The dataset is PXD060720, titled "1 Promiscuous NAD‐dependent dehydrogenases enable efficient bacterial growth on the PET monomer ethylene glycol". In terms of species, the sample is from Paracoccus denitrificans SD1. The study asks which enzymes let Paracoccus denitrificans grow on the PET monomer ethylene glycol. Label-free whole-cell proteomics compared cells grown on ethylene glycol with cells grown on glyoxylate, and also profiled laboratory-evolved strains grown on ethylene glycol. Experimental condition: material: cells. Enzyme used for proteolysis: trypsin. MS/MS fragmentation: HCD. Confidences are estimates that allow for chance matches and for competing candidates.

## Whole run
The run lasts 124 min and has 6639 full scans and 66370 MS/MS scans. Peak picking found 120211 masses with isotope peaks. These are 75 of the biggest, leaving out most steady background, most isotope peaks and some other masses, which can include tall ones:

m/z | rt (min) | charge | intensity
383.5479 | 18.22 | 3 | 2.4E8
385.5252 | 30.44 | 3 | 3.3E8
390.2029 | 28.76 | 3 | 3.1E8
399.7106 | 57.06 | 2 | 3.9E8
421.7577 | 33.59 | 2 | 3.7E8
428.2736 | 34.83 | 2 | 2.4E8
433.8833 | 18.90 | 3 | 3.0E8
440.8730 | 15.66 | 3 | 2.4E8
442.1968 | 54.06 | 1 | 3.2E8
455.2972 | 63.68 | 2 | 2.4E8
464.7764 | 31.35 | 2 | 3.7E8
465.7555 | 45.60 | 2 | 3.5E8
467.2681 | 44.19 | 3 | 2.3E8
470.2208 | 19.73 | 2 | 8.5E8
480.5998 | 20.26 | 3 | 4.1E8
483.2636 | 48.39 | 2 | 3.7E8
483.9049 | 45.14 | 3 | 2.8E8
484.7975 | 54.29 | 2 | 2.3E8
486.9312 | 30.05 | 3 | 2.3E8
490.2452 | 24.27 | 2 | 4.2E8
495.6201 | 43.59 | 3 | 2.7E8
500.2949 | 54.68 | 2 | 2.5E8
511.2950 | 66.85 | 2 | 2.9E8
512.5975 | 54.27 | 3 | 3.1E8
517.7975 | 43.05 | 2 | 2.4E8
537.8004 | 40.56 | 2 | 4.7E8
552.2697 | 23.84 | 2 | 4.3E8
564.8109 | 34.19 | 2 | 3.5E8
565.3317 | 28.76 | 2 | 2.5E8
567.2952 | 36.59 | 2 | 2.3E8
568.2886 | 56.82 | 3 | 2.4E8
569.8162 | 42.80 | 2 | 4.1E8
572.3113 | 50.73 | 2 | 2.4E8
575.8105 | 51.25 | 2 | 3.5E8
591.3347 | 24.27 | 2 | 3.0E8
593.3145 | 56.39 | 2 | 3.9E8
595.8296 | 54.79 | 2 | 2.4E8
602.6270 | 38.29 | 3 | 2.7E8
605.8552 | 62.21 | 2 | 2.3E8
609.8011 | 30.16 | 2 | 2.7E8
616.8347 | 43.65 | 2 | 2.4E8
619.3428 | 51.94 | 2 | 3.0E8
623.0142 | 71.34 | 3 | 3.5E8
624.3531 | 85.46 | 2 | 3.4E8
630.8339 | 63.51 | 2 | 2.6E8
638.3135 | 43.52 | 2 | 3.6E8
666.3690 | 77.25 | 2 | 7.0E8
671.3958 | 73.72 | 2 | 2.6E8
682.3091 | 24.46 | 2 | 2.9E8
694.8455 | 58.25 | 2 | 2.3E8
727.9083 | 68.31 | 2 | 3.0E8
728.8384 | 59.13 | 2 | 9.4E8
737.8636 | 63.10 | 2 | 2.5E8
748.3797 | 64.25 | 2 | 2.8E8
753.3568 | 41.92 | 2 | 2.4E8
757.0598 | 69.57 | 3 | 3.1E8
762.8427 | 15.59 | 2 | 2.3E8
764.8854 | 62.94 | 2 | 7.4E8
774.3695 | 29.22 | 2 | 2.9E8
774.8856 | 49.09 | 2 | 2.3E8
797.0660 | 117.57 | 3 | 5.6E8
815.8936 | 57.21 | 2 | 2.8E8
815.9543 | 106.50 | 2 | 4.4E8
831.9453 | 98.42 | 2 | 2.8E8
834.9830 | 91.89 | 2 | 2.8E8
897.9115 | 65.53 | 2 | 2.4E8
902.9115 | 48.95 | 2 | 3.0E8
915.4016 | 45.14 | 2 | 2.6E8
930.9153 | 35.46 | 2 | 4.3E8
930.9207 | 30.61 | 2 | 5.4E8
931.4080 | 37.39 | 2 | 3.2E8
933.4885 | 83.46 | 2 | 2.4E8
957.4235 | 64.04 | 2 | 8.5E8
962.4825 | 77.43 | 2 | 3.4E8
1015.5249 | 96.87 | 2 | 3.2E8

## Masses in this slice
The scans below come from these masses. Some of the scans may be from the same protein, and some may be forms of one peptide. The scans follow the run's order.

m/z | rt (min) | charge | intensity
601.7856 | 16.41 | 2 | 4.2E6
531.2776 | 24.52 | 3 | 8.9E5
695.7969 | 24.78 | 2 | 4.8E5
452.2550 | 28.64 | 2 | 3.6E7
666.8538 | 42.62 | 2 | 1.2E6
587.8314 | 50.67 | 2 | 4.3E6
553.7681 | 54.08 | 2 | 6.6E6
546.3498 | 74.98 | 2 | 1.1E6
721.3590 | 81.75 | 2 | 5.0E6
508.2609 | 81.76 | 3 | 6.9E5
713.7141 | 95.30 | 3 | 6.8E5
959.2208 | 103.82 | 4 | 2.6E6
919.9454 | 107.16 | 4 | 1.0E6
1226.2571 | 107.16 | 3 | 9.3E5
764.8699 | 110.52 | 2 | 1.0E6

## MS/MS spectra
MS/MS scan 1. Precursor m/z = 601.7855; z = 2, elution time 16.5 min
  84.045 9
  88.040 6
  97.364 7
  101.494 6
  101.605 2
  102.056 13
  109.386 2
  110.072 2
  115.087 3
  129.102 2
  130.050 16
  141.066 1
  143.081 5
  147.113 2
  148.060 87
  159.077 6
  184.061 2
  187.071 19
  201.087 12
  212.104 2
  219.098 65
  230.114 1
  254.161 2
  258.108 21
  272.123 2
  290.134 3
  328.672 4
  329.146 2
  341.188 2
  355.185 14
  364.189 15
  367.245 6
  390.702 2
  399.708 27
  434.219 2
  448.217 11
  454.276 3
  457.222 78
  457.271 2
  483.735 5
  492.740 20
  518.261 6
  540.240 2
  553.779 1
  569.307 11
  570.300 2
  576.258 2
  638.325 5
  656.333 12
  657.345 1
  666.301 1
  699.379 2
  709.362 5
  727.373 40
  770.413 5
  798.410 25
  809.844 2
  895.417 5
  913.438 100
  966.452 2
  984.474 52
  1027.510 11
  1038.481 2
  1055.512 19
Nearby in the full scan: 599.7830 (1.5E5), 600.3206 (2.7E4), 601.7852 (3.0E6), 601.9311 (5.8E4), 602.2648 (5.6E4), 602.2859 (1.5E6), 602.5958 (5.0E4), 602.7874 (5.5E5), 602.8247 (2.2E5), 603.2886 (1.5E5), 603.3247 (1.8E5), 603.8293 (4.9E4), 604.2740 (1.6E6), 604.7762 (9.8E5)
Peptide: RPLSDSAADAAE
Est. probability: 0.99
From: Precorrin-2 C20-methyltransferase (Pden_2535, A1B528)
Assigned peaks:
148.060: y(1)
219.098: y(2)
290.134: y(3)
254.161: b(2)
367.245: b(3)
454.276: b(4)
569.307: b(5)
656.333: b(6)
328.672: b(6) 2+
727.373: b(7)
364.189: b(7) 2+
798.410: b(8)
399.708: b(8) 2+
913.438: b(9)
457.222: b(9) 2+
984.474: b(10)
492.740: b(10) 2+
1055.512: b(11)
130.050: y(1)-H2O
201.087: y(2)-H2O
272.123: y(3)-H2O
638.325: b(6)-H2O
709.362: b(7)-H2O
355.185: b(7)-H2O 2+
390.702: b(8)-H2O 2+
448.217: b(9)-H2O 2+
483.735: b(10)-H2O 2+
1038.481: b(11)-NH3
699.379: a(7)
770.413: a(8)
1027.510: a(11)
115.087: int(AA-CO)
141.066: int(SA-H2O)
143.081: int(AA)
159.077: int(SA)
187.071: int(AD)
212.104: int(SAA-H2O)
230.114: int(SAA)
258.108: int(AAD)
329.146: int(AADA)
84.045: imm E-H2O
88.040: imm D
102.056: imm E

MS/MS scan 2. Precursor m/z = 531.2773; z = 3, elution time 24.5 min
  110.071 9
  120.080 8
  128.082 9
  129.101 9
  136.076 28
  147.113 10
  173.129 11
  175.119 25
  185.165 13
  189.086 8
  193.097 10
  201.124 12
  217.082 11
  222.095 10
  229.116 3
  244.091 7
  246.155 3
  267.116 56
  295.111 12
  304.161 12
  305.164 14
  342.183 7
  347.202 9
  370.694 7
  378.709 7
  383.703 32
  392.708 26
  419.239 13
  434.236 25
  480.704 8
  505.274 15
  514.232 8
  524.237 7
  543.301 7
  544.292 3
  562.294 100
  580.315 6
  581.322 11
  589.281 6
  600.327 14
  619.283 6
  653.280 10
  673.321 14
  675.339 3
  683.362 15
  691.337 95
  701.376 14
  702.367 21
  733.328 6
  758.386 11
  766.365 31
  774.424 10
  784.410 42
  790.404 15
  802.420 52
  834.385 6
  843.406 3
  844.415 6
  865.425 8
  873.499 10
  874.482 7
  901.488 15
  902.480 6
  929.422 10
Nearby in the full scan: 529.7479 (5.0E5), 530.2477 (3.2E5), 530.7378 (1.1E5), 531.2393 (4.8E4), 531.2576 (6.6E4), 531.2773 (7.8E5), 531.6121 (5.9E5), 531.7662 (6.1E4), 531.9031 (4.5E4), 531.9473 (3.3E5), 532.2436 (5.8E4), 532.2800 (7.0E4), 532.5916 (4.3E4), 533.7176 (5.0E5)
Peptide: RPFAAGTTVEGASTAR
Est. probability: 0.99
From: Glycerol-3-phosphate dehydrogenase [NAD(P)+] (gpsA, A1B3J7)
Assigned peaks:
175.119: y(1)
246.155: y(2)
347.202: y(3)
434.236: y(4)
505.274: y(5)
562.294: y(6)
691.337: y(7)
790.404: y(8)
543.301: b(5)
600.327: b(6)
701.376: b(7)
802.420: b(8)
901.488: b(9)
673.321: y(7)-H2O
683.362: b(7)-H2O
342.183: b(7)-H2O 2+
784.410: b(8)-H2O
392.708: b(8)-H2O 2+
774.424: a(8)
873.499: a(9)
173.129: int(TV-CO)
189.086: int(ST)
201.124: int(TV)
229.116: int(VE)
120.080: imm F

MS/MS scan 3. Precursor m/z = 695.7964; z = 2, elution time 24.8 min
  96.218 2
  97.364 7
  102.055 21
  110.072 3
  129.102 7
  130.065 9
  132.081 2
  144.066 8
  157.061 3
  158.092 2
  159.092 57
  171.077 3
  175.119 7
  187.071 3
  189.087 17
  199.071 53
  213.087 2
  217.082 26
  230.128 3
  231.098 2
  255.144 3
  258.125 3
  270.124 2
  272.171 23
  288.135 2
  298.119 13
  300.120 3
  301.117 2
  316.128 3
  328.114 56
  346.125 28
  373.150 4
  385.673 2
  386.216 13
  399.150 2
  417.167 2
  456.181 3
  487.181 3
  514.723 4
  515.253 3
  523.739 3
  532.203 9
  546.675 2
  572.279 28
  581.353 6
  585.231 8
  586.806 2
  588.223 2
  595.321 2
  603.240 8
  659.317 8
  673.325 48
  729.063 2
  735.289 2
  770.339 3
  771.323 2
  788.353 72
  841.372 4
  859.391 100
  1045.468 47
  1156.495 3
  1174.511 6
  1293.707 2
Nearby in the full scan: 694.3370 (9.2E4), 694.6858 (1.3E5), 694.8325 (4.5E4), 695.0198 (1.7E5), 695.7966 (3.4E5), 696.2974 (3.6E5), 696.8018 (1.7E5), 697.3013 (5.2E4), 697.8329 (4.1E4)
Peptide: DTEWADTGENPR
Est. probability: 0.99
From: Glycerol-3-phosphate dehydrogenase [NAD(P)+] (gpsA, A1B3J7)
Assigned peaks:
175.119: y(1)
272.171: y(2)
386.216: y(3)
515.253: y(4)
572.279: y(5)
673.325: y(6)
788.353: y(7)
859.391: y(8)
1045.468: y(9)
1174.511: y(10)
217.082: b(2)
346.125: b(3)
532.203: b(4)
603.240: b(5)
158.092: y(1)-NH3
255.144: y(2)-NH3
770.339: y(7)-H2O
771.323: y(7)-NH3
385.673: y(7)-H2O 2+
841.372: y(8)-H2O
514.723: y(9)-NH3 2+
1156.495: y(10)-H2O
199.071: b(2)-H2O
328.114: b(3)-H2O
585.231: b(5)-H2O
189.087: a(2)
187.071: int(AD)
213.087: int(TE-H2O)
230.128: int(WA-CO)
231.098: int(TE)
258.125: int(WA)
288.135: int(EW-CO)
298.119: int(EW-H2O)
316.128: int(EW)
373.150: int(WAD)
102.055: imm E
159.092: imm W

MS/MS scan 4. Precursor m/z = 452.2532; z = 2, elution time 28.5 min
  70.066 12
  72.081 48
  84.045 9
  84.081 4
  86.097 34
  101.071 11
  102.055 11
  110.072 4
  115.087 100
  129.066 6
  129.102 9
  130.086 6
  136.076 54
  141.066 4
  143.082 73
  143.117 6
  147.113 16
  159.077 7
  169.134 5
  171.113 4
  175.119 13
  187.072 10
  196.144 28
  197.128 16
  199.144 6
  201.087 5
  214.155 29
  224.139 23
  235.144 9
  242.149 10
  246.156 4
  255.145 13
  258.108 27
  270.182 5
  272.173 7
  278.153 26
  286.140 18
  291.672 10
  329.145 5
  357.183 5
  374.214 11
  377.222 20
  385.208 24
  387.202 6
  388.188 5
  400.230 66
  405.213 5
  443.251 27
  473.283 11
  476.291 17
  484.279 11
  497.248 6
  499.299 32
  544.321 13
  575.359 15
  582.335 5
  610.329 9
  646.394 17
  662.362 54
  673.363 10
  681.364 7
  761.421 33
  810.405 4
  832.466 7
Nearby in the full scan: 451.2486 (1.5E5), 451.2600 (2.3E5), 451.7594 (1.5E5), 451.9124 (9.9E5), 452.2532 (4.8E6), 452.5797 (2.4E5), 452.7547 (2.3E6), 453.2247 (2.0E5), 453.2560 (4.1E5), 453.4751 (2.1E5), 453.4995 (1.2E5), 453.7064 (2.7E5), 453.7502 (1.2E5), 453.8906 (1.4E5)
Peptide: AADAVVVMK
Est. probability: 0.99
From: Precorrin-2 C20-methyltransferase (Pden_2535, A1B528)
Assigned peaks:
147.113: y(1)
278.153: y(2)
377.222: y(3)
476.291: y(4)
575.359: y(5)
646.394: y(6)
761.421: y(7)
832.466: y(8)
143.082: b(2)
258.108: b(3)
329.145: b(4)
129.102: y(1)-H2O
130.086: y(1)-NH3
115.087: a(2)
443.251: p-H2O 2+
270.182: int(AVV)
286.140: int(DAV)
385.208: int(DAVV)
72.081: imm V
84.081: imm K-NH3
Apparently also in the isolation window: QLYVGAPR, charge 2, m/z 452.25; its peaks: y(1) 175.119, b(2) 242.149, y(2) 272.173, y(4) 400.230, b(3) 405.213, y(5) 499.299, y(6) 662.362

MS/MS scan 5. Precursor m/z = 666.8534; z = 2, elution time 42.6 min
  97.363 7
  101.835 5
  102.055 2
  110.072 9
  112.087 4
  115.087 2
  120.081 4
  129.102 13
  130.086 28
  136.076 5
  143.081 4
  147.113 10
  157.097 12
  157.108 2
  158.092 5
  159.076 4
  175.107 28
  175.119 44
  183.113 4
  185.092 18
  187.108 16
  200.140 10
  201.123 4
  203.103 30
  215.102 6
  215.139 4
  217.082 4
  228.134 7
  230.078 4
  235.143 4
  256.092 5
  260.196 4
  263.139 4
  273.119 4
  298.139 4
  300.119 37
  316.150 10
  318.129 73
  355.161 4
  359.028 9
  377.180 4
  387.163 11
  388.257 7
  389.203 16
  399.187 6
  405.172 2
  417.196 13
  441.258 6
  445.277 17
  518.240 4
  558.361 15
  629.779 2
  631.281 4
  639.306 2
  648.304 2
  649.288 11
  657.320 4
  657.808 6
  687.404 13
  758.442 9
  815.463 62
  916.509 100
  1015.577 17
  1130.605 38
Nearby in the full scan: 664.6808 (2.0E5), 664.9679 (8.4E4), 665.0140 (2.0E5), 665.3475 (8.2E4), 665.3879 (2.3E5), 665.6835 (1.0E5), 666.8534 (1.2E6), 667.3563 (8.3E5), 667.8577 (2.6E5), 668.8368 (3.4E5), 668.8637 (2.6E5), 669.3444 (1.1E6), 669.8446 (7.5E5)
Peptide: TTDVTGAELGGALK
Est. probability: 0.99
From: Glycerol-3-phosphate dehydrogenase [NAD(P)+] (gpsA, A1B3J7)
Assigned peaks:
147.113: y(1)
260.196: y(2)
388.257: y(4)
445.277: y(5)
558.361: y(6)
687.404: y(7)
758.442: y(8)
815.463: y(9)
916.509: y(10)
1015.577: y(11)
1130.605: y(12)
203.103: b(2)
318.129: b(3)
417.196: b(4)
518.240: b(5)
129.102: y(1)-H2O
130.086: y(1)-NH3
185.092: b(2)-H2O
300.119: b(3)-H2O
399.187: b(4)-H2O
175.107: a(2)
389.203: a(4)
159.076: int(TG)
183.113: int(VT-H2O)
187.108: int(DV-CO)
201.123: int(VT)
215.102: int(DV)
217.082: int(TD)
228.134: int(LGG)
298.139: int(TDV-H2O)
316.150: int(TDV)
102.055: imm E

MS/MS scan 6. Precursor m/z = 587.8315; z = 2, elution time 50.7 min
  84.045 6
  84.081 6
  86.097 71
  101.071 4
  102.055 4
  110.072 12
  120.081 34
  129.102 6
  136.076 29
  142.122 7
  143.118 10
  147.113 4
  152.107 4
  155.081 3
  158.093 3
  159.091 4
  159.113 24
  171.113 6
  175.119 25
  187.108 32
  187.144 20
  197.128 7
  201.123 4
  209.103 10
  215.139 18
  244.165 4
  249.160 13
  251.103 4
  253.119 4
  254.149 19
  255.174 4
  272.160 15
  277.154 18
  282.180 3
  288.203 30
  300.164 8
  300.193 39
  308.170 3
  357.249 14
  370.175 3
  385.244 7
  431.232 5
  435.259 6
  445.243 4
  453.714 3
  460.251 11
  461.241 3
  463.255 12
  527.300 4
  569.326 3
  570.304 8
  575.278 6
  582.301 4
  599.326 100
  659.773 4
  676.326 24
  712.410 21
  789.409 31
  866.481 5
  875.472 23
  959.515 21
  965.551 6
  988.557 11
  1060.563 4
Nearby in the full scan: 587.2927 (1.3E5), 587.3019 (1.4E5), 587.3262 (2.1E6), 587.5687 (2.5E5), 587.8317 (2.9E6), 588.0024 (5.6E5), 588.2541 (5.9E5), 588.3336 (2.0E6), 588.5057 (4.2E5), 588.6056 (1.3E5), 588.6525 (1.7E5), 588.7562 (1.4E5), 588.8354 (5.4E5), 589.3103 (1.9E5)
Peptide: SVLYIPAANAR
Est. probability: 0.99
From: Citryl-CoA lyase (Pden_0563, A1AZI1)
Assigned peaks:
175.119: y(1)
431.232: y(4)
599.326: y(6)
300.164: y(6) 2+
712.410: y(7)
875.472: y(8)
988.557: y(9)
187.108: b(2)
300.193: b(3)
463.255: b(4)
158.093: y(1)-NH3
582.301: y(6)-NH3
282.180: b(3)-H2O
445.243: b(4)-H2O
159.113: a(2)
435.259: a(4)
249.160: int(LY-CO)
277.154: int(LY)
86.097: imm L/I
136.076: imm Y

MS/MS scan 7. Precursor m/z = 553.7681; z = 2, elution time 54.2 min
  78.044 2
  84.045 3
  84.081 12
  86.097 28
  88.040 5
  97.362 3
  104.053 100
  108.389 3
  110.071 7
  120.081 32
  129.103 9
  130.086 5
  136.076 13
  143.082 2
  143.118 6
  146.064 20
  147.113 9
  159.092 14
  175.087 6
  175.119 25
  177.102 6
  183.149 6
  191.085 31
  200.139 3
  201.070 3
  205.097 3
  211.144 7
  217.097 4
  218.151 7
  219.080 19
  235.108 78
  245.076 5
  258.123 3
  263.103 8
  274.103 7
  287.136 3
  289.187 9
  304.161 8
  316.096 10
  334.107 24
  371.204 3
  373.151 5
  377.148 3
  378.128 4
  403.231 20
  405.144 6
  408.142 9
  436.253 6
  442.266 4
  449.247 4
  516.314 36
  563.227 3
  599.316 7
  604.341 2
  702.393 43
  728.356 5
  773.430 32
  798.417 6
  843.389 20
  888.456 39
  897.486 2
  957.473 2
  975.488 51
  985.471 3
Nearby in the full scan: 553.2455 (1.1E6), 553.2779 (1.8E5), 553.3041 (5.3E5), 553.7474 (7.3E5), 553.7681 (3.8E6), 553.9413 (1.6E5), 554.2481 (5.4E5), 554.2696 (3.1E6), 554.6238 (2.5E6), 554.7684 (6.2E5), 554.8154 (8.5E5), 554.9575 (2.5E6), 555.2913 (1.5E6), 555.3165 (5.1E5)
Peptide: MSDAWLVER
Est. probability: 0.99
From: Precorrin-2 C20-methyltransferase (Pden_2535, A1B528)
Assigned peaks:
175.119: y(1)
304.161: y(2)
403.231: y(3)
516.314: y(4)
702.393: y(5)
773.430: y(6)
888.456: y(7)
975.488: y(8)
219.080: b(2)
334.107: b(3)
405.144: b(4)
287.136: y(2)-NH3
957.473: y(8)-H2O
201.070: b(2)-H2O
316.096: b(3)-H2O
191.085: a(2)
377.148: a(4)
258.123: int(AW)
274.103: int(SDA)
373.151: int(DAW)
84.045: imm E-H2O
86.097: imm L/I
88.040: imm D
104.053: imm M
159.092: imm W

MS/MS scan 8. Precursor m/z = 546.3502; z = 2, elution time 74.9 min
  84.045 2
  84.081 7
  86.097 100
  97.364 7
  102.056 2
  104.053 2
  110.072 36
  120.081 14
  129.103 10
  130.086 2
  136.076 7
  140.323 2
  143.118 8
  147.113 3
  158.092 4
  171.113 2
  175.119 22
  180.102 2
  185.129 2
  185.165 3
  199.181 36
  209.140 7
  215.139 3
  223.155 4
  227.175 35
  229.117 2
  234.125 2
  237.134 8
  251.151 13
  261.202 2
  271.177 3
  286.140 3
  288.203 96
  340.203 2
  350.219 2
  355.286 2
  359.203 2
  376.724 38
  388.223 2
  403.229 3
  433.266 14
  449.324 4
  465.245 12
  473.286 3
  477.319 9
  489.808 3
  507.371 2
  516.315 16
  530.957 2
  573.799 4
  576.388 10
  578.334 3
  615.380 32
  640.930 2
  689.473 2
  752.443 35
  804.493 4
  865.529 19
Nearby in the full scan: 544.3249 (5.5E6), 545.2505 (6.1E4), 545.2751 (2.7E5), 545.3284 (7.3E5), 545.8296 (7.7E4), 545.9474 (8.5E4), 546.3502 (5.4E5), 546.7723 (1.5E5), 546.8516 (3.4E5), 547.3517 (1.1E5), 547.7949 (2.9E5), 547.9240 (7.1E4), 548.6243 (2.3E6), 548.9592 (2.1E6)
Peptide: LLLHVLDLR
Est. probability: 0.99
From: Multisubunit potassium/proton antiporter, PhaE subunit (Pden_1286, A1B1J7)
Assigned peaks:
175.119: y(1)
288.203: y(2)
403.229: y(3)
516.315: y(4)
615.380: y(5)
752.443: y(6)
376.724: y(6) 2+
865.529: y(7)
433.266: y(7) 2+
489.808: y(8) 2+
227.175: b(2)
477.319: b(4)
576.388: b(5)
689.473: b(6)
804.493: b(7)
158.092: y(1)-NH3
271.177: y(2)-NH3
199.181: a(2)
449.324: a(4)
209.140: int(HV-CO)
223.155: int(LH-CO)
229.117: int(LD)
237.134: int(HV)
251.151: int(LH)
350.219: int(LHV)
465.245: int(HVLD)
86.097: imm L/I
110.072: imm H

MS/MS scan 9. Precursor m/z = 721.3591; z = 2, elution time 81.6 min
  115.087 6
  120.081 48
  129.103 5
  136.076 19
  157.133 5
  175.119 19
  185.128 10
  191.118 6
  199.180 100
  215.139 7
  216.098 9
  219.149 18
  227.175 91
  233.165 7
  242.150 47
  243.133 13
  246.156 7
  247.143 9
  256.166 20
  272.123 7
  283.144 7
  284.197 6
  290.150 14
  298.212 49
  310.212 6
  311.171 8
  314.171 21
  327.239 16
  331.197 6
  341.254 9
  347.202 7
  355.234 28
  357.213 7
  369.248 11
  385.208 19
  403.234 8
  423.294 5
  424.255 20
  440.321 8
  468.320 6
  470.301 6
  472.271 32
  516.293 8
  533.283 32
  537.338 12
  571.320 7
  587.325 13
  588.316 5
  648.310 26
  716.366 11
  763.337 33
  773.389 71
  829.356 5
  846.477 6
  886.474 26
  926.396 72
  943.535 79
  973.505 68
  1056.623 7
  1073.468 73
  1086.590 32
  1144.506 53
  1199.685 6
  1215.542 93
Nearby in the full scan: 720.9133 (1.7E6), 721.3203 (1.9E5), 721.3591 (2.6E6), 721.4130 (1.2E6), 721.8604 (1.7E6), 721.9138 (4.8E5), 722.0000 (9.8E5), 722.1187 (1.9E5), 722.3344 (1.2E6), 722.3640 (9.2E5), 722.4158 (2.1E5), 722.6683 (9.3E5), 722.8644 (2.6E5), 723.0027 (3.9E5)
Peptide: LLAAFYDDWTAR
Est. probability: 0.99
From: Precorrin-2 C20-methyltransferase (Pden_2535, A1B528)
Assigned peaks:
175.119: y(1)
246.156: y(2)
347.202: y(3)
533.283: y(4)
648.310: y(5)
763.337: y(6)
926.396: y(7)
1073.468: y(8)
1144.506: y(9)
1215.542: y(10)
227.175: b(2)
298.212: b(3)
369.248: b(4)
199.180: a(2)
341.254: a(4)
157.133: int(LA-CO)
185.128: int(LA)
256.166: int(LAA)
290.150: int(AAF)
403.234: int(LAAF)
120.081: imm F
136.076: imm Y
Apparently also in the isolation window: AGLLLSIGEAAAQAR, charge 2, m/z 720.91; its peaks: b(3) 242.150, b(4) 355.234, b(5) 468.320, y(5) 516.293, y(6) 587.325, y(7) 716.366, y(8) 773.389, y(9) 886.474, y(10) 973.505, y(11) 1086.590

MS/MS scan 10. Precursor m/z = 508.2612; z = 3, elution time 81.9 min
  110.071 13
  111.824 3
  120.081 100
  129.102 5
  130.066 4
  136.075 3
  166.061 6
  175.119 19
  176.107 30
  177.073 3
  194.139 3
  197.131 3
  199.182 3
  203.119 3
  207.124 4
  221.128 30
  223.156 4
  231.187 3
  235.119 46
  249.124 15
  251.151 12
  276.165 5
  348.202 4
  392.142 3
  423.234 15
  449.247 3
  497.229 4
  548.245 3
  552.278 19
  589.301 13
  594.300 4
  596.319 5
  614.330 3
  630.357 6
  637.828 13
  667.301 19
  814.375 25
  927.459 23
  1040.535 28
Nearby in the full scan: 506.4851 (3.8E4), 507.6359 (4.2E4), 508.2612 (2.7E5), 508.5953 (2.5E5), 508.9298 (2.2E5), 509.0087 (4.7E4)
Peptide: FTPHLIFDEFTR
Est. probability: 0.99
From: DUF2062 domain-containing protein (Pden_1399, A1B1V6)
Assigned peaks:
175.119: y(1)
276.165: y(2)
423.234: y(3)
552.278: y(4)
667.301: y(5)
814.375: y(6)
927.459: y(7)
1040.535: y(8)
589.301: y(9) 2+
637.828: y(10) 2+
249.124: b(2)
596.319: b(5)
203.119: y(3)-H2O 2+
221.128: a(2)
207.124: int(PH-CO)
223.156: int(HL-CO)
235.119: int(PH)
251.151: int(HL)
348.202: int(PHL)
392.142: int(FDE)
449.247: int(TPHL)
110.071: imm H
120.081: imm F

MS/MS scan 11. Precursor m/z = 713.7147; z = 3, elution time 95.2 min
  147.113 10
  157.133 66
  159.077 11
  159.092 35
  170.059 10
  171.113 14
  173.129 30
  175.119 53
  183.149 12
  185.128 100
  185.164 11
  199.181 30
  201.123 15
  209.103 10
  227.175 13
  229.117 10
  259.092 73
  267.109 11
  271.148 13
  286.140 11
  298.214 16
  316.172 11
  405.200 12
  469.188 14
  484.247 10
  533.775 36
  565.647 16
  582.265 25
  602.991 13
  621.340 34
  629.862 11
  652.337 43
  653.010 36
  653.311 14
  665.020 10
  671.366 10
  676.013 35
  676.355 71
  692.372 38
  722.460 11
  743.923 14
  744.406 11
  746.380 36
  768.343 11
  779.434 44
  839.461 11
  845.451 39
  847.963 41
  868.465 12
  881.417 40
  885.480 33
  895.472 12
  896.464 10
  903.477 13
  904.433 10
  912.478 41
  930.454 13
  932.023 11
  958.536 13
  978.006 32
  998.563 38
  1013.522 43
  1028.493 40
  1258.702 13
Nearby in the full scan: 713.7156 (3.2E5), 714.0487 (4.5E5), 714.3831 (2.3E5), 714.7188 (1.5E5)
Peptide: IAMEHALDFLLNRPLKEE
Est. probability: 0.99
From: Glycerol-3-phosphate dehydrogenase [NAD(P)+] (gpsA, A1B3J7)
Assigned peaks:
405.200: y(3)
885.480: y(7)
998.563: y(8)
1258.702: y(10)
629.862: y(10) 2+
743.923: y(12) 2+
779.434: y(13) 2+
847.963: y(14) 2+
912.478: y(15) 2+
978.006: y(16) 2+
652.337: y(16) 3+
1013.522: y(17) 2+
185.128: b(2)
316.172: b(3)
582.265: b(5)
653.311: b(6)
881.417: b(8)
1028.493: b(9)
932.023: b(16) 2+
259.092: y(2)-H2O
868.465: y(7)-NH3
621.340: y(10)-NH3 2+
839.461: y(14)-NH3 2+
903.477: y(15)-H2O 2+
157.133: a(2)
199.181: int(LL-CO)
201.123: int(LD-CO)
209.103: int(HA)
227.175: int(LL)
229.117: int(LD)
267.109: int(EH)
469.188: int(AMEH)

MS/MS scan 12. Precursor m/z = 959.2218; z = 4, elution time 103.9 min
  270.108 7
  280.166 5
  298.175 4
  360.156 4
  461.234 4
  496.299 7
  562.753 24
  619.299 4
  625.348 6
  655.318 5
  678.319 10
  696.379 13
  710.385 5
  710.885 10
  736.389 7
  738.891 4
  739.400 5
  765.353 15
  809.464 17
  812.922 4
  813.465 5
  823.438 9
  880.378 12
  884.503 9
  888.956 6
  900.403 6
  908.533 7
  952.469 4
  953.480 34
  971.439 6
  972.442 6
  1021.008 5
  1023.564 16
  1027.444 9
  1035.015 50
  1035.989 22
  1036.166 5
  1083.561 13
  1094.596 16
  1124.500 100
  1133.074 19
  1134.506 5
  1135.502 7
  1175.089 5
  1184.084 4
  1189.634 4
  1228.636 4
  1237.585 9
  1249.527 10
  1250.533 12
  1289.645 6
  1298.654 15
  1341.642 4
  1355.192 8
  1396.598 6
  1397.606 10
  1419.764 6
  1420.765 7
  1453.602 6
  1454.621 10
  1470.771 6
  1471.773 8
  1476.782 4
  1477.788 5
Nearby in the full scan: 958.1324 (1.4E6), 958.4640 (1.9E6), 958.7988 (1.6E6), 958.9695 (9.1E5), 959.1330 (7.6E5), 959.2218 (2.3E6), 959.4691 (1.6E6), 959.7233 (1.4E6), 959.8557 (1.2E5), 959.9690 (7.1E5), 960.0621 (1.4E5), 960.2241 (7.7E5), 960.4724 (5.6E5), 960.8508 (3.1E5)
Peptide: RIVAEMLAPDVIEHAMEYPVTTEIPFDSPEYNR isolated at M+1
Est. probability: 0.90
From: Precorrin-2 C20-methyltransferase (Pden_2535, A1B528)
Assigned peaks:
678.319: y(5)
765.353: y(6)
880.378: y(7)
1027.444: y(8)
1124.500: y(9)
562.753: y(9) 2+
1237.585: y(10)
619.299: y(10) 2+
813.465: b(7)
884.503: b(8)
823.438: b(15) 2+
888.956: b(16) 2+
953.480: b(17) 2+
1035.015: b(18) 2+
1133.074: b(20) 2+
1298.654: b(23) 2+
1355.192: b(24) 2+
1419.764: b(13)-H2O
1420.765: b(13)-NH3
710.385: b(13)-H2O 2+
710.885: b(13)-NH3 2+
1175.089: b(21)-NH3 2+
1289.645: b(23)-H2O 2+
280.166: int(PVT-H2O)
298.175: int(PVT)
360.156: int(PFD)

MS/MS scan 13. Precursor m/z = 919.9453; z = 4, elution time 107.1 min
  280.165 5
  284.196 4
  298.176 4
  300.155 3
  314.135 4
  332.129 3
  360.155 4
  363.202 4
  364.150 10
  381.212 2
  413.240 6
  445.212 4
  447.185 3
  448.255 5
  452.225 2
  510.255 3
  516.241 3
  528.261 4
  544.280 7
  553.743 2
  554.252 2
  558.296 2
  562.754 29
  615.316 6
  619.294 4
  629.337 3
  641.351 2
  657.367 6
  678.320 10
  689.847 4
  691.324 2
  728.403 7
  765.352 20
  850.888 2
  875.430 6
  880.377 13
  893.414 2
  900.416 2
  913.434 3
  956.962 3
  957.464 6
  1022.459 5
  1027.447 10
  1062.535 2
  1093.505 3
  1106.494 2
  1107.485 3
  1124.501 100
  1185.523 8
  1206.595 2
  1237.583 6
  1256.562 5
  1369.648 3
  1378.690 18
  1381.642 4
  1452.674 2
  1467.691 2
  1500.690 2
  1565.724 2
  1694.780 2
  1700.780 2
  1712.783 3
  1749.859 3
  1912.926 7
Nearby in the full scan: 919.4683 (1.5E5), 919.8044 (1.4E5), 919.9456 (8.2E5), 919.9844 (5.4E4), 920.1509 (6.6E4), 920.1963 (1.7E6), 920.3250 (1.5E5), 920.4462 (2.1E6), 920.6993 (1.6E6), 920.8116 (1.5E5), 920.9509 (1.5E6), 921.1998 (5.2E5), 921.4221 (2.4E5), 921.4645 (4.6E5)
Peptide: IVAEMLAPDVIEHAMEYPVTTEIPFDSPEYNR
Est. probability: 0.99
From: Precorrin-2 C20-methyltransferase (Pden_2535, A1B528)
Assigned peaks:
452.225: y(3)
678.320: y(5)
765.352: y(6)
880.377: y(7)
1027.447: y(8)
1124.501: y(9)
562.754: y(9) 2+
1237.583: y(10)
619.294: y(10) 2+
284.196: b(3)
413.240: b(4)
544.280: b(5)
657.367: b(6)
728.403: b(7)
1749.859: b(16)
875.430: b(16) 2+
1912.926: b(17)
956.962: b(17) 2+
1106.494: y(9)-H2O
553.743: y(9)-H2O 2+
280.165: int(PVT-H2O)
298.176: int(PVT)
300.155: int(VAE)
314.135: int(SPE)
332.129: int(AEM)
360.155: int(PFD)
445.212: int(AEML)
447.185: int(PFDS)
641.351: int(PVTTEI)
957.464: b(17) 2+ isotope

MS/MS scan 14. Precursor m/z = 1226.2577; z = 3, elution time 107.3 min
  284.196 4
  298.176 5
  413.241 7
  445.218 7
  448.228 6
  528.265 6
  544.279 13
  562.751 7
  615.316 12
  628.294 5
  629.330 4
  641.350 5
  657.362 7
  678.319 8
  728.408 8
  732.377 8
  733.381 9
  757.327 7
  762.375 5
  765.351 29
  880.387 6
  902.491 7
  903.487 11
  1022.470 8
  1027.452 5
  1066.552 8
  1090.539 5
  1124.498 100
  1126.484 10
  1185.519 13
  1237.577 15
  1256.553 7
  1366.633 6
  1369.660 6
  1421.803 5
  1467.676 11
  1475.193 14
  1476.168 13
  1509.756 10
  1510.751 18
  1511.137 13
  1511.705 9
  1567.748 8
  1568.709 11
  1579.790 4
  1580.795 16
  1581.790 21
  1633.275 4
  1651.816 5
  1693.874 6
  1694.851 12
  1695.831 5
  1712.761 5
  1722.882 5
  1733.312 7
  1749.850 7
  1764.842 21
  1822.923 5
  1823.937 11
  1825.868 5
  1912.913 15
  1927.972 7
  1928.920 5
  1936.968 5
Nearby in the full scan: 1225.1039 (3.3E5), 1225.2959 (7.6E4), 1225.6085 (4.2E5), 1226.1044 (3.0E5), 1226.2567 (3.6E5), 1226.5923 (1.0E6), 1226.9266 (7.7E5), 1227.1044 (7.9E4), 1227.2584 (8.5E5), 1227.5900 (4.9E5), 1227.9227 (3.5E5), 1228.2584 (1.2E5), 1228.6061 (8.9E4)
The same neutral mass as scan 13, at another charge and at about the same time. Recurring here: scan 13's b(17), y(5), y(6), y(7), y(8), y(9), y(9) 2+ and y(10).
Peptide: IVAEMLAPDVIEHAMEYPVTTEIPFDSPEYNR
Est. probability: 0.99
From: Precorrin-2 C20-methyltransferase (Pden_2535, A1B528)
Assigned peaks:
678.319: y(5)
765.351: y(6)
880.387: y(7)
1027.452: y(8)
1124.498: y(9)
562.751: y(9) 2+
1237.577: y(10)
1366.633: y(11)
1467.676: y(12)
1568.709: y(13)
1764.842: y(15)
1475.193: y(25) 2+
284.196: b(3)
413.241: b(4)
544.279: b(5)
657.362: b(6)
728.408: b(7)
1749.850: b(16)
1912.913: b(17)
298.176: int(PVT)
528.265: int(PVTTE)
641.350: int(PVTTEI)
Apparently also in the isolation window: DQAEALEIANDTLYGLGAGVWSR, charge 2, m/z 1225.10; its peaks: y(3) 448.228, b(6) 628.294, y(7) 732.377, y(15) 1579.790

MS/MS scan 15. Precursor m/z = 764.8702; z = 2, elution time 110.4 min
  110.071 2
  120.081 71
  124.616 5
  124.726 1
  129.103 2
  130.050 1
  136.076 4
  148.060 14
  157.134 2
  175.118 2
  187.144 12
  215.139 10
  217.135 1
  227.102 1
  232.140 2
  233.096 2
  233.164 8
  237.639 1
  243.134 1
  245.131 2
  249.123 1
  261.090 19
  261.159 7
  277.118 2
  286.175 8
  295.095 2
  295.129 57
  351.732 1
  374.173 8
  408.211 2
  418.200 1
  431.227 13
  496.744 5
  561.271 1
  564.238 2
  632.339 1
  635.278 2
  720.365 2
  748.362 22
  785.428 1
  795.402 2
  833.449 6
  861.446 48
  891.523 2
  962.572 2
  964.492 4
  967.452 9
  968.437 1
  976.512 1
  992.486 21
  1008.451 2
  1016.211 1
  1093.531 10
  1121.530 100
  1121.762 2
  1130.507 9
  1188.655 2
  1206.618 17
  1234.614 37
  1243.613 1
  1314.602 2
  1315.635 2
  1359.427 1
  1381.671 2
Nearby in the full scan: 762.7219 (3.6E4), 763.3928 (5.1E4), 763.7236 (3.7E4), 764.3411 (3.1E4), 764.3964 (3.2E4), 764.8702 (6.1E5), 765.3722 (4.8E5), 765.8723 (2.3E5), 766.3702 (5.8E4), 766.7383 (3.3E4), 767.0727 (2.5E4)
Peptide: DRYEALLMEIFE
Est. probability: 0.99
From: Multisubunit potassium/proton antiporter, PhaE subunit (Pden_1286, A1B1J7)
Assigned peaks:
148.060: y(1)
295.129: y(2)
408.211: y(3)
564.238: b(4)
635.278: b(5)
748.362: b(6)
861.446: b(7)
431.227: b(7) 2+
992.486: b(8)
496.744: b(8) 2+
1121.530: b(9)
561.271: b(9) 2+
1234.614: b(10)
1381.671: b(11)
130.050: y(1)-H2O
277.118: y(2)-H2O
720.365: a(6)
833.449: a(7)
964.492: a(8)
1093.531: a(9)
1206.618: a(10)
215.139: int(EI-CO)
217.135: int(LM-CO)
233.096: int(ME-CO)
233.164: int(IF-CO)
243.134: int(EI)
245.131: int(LM)
261.090: int(ME)
261.159: int(IF)
374.173: int(LME)
120.081: imm F
136.076: imm Y

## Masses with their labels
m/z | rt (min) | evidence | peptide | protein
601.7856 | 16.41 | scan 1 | RPLSDSAADAAE | Precorrin-2 C20-methyltransferase (A1B528)
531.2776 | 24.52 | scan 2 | RPFAAGTTVEGASTAR | gpsA
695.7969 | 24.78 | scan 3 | DTEWADTGENPR | gpsA
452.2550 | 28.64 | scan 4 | AADAVVVMK | Precorrin-2 C20-methyltransferase (A1B528)
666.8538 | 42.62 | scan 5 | TTDVTGAELGGALK | gpsA
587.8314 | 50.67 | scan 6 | SVLYIPAANAR | Citryl-CoA lyase (A1AZI1)
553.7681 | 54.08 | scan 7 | MSDAWLVER | Precorrin-2 C20-methyltransferase (A1B528)
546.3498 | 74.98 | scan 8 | LLLHVLDLR | Multisubunit potassium/proton antiporter, PhaE subunit (A1B1J7)
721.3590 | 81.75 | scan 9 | LLAAFYDDWTAR | Precorrin-2 C20-methyltransferase (A1B528)
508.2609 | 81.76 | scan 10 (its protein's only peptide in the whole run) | FTPHLIFDEFTR | DUF2062 domain-containing protein (A1B1V6) (rests on one peptide)
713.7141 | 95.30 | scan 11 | IAMEHALDFLLNRPLKEE | gpsA
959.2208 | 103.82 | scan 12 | RIVAEMLAPDVIEHAMEYPVTTEIPFDSPEYNR isolated at M+1 | Precorrin-2 C20-methyltransferase (A1B528)
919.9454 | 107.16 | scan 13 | IVAEMLAPDVIEHAMEYPVTTEIPFDSPEYNR | Precorrin-2 C20-methyltransferase (A1B528)
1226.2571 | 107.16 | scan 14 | IVAEMLAPDVIEHAMEYPVTTEIPFDSPEYNR | Precorrin-2 C20-methyltransferase (A1B528)
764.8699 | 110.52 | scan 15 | DRYEALLMEIFE | Multisubunit potassium/proton antiporter, PhaE subunit (A1B1J7)

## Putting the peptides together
- Scans 1, 4, 7, 9, 12, 13 and 14: 6 peptides of Precorrin-2 C20-methyltransferase (Pden_2535, A1B528). These scans cover residues 49-93, 175-183, 201-209 and 242-253 of its 253 residues.
- Scans 2, 3, 5 and 11: 4 peptides of Glycerol-3-phosphate dehydrogenase [NAD(P)+] (gpsA, A1B3J7). These scans cover residues 31-42, 166-179, 255-270 and 297-314 of its 314 residues.
- Scans 8 and 15: 2 peptides of Multisubunit potassium/proton antiporter, PhaE subunit (Pden_1286, A1B1J7). These scans cover residues 132-140 and 151-162 of its 162 residues.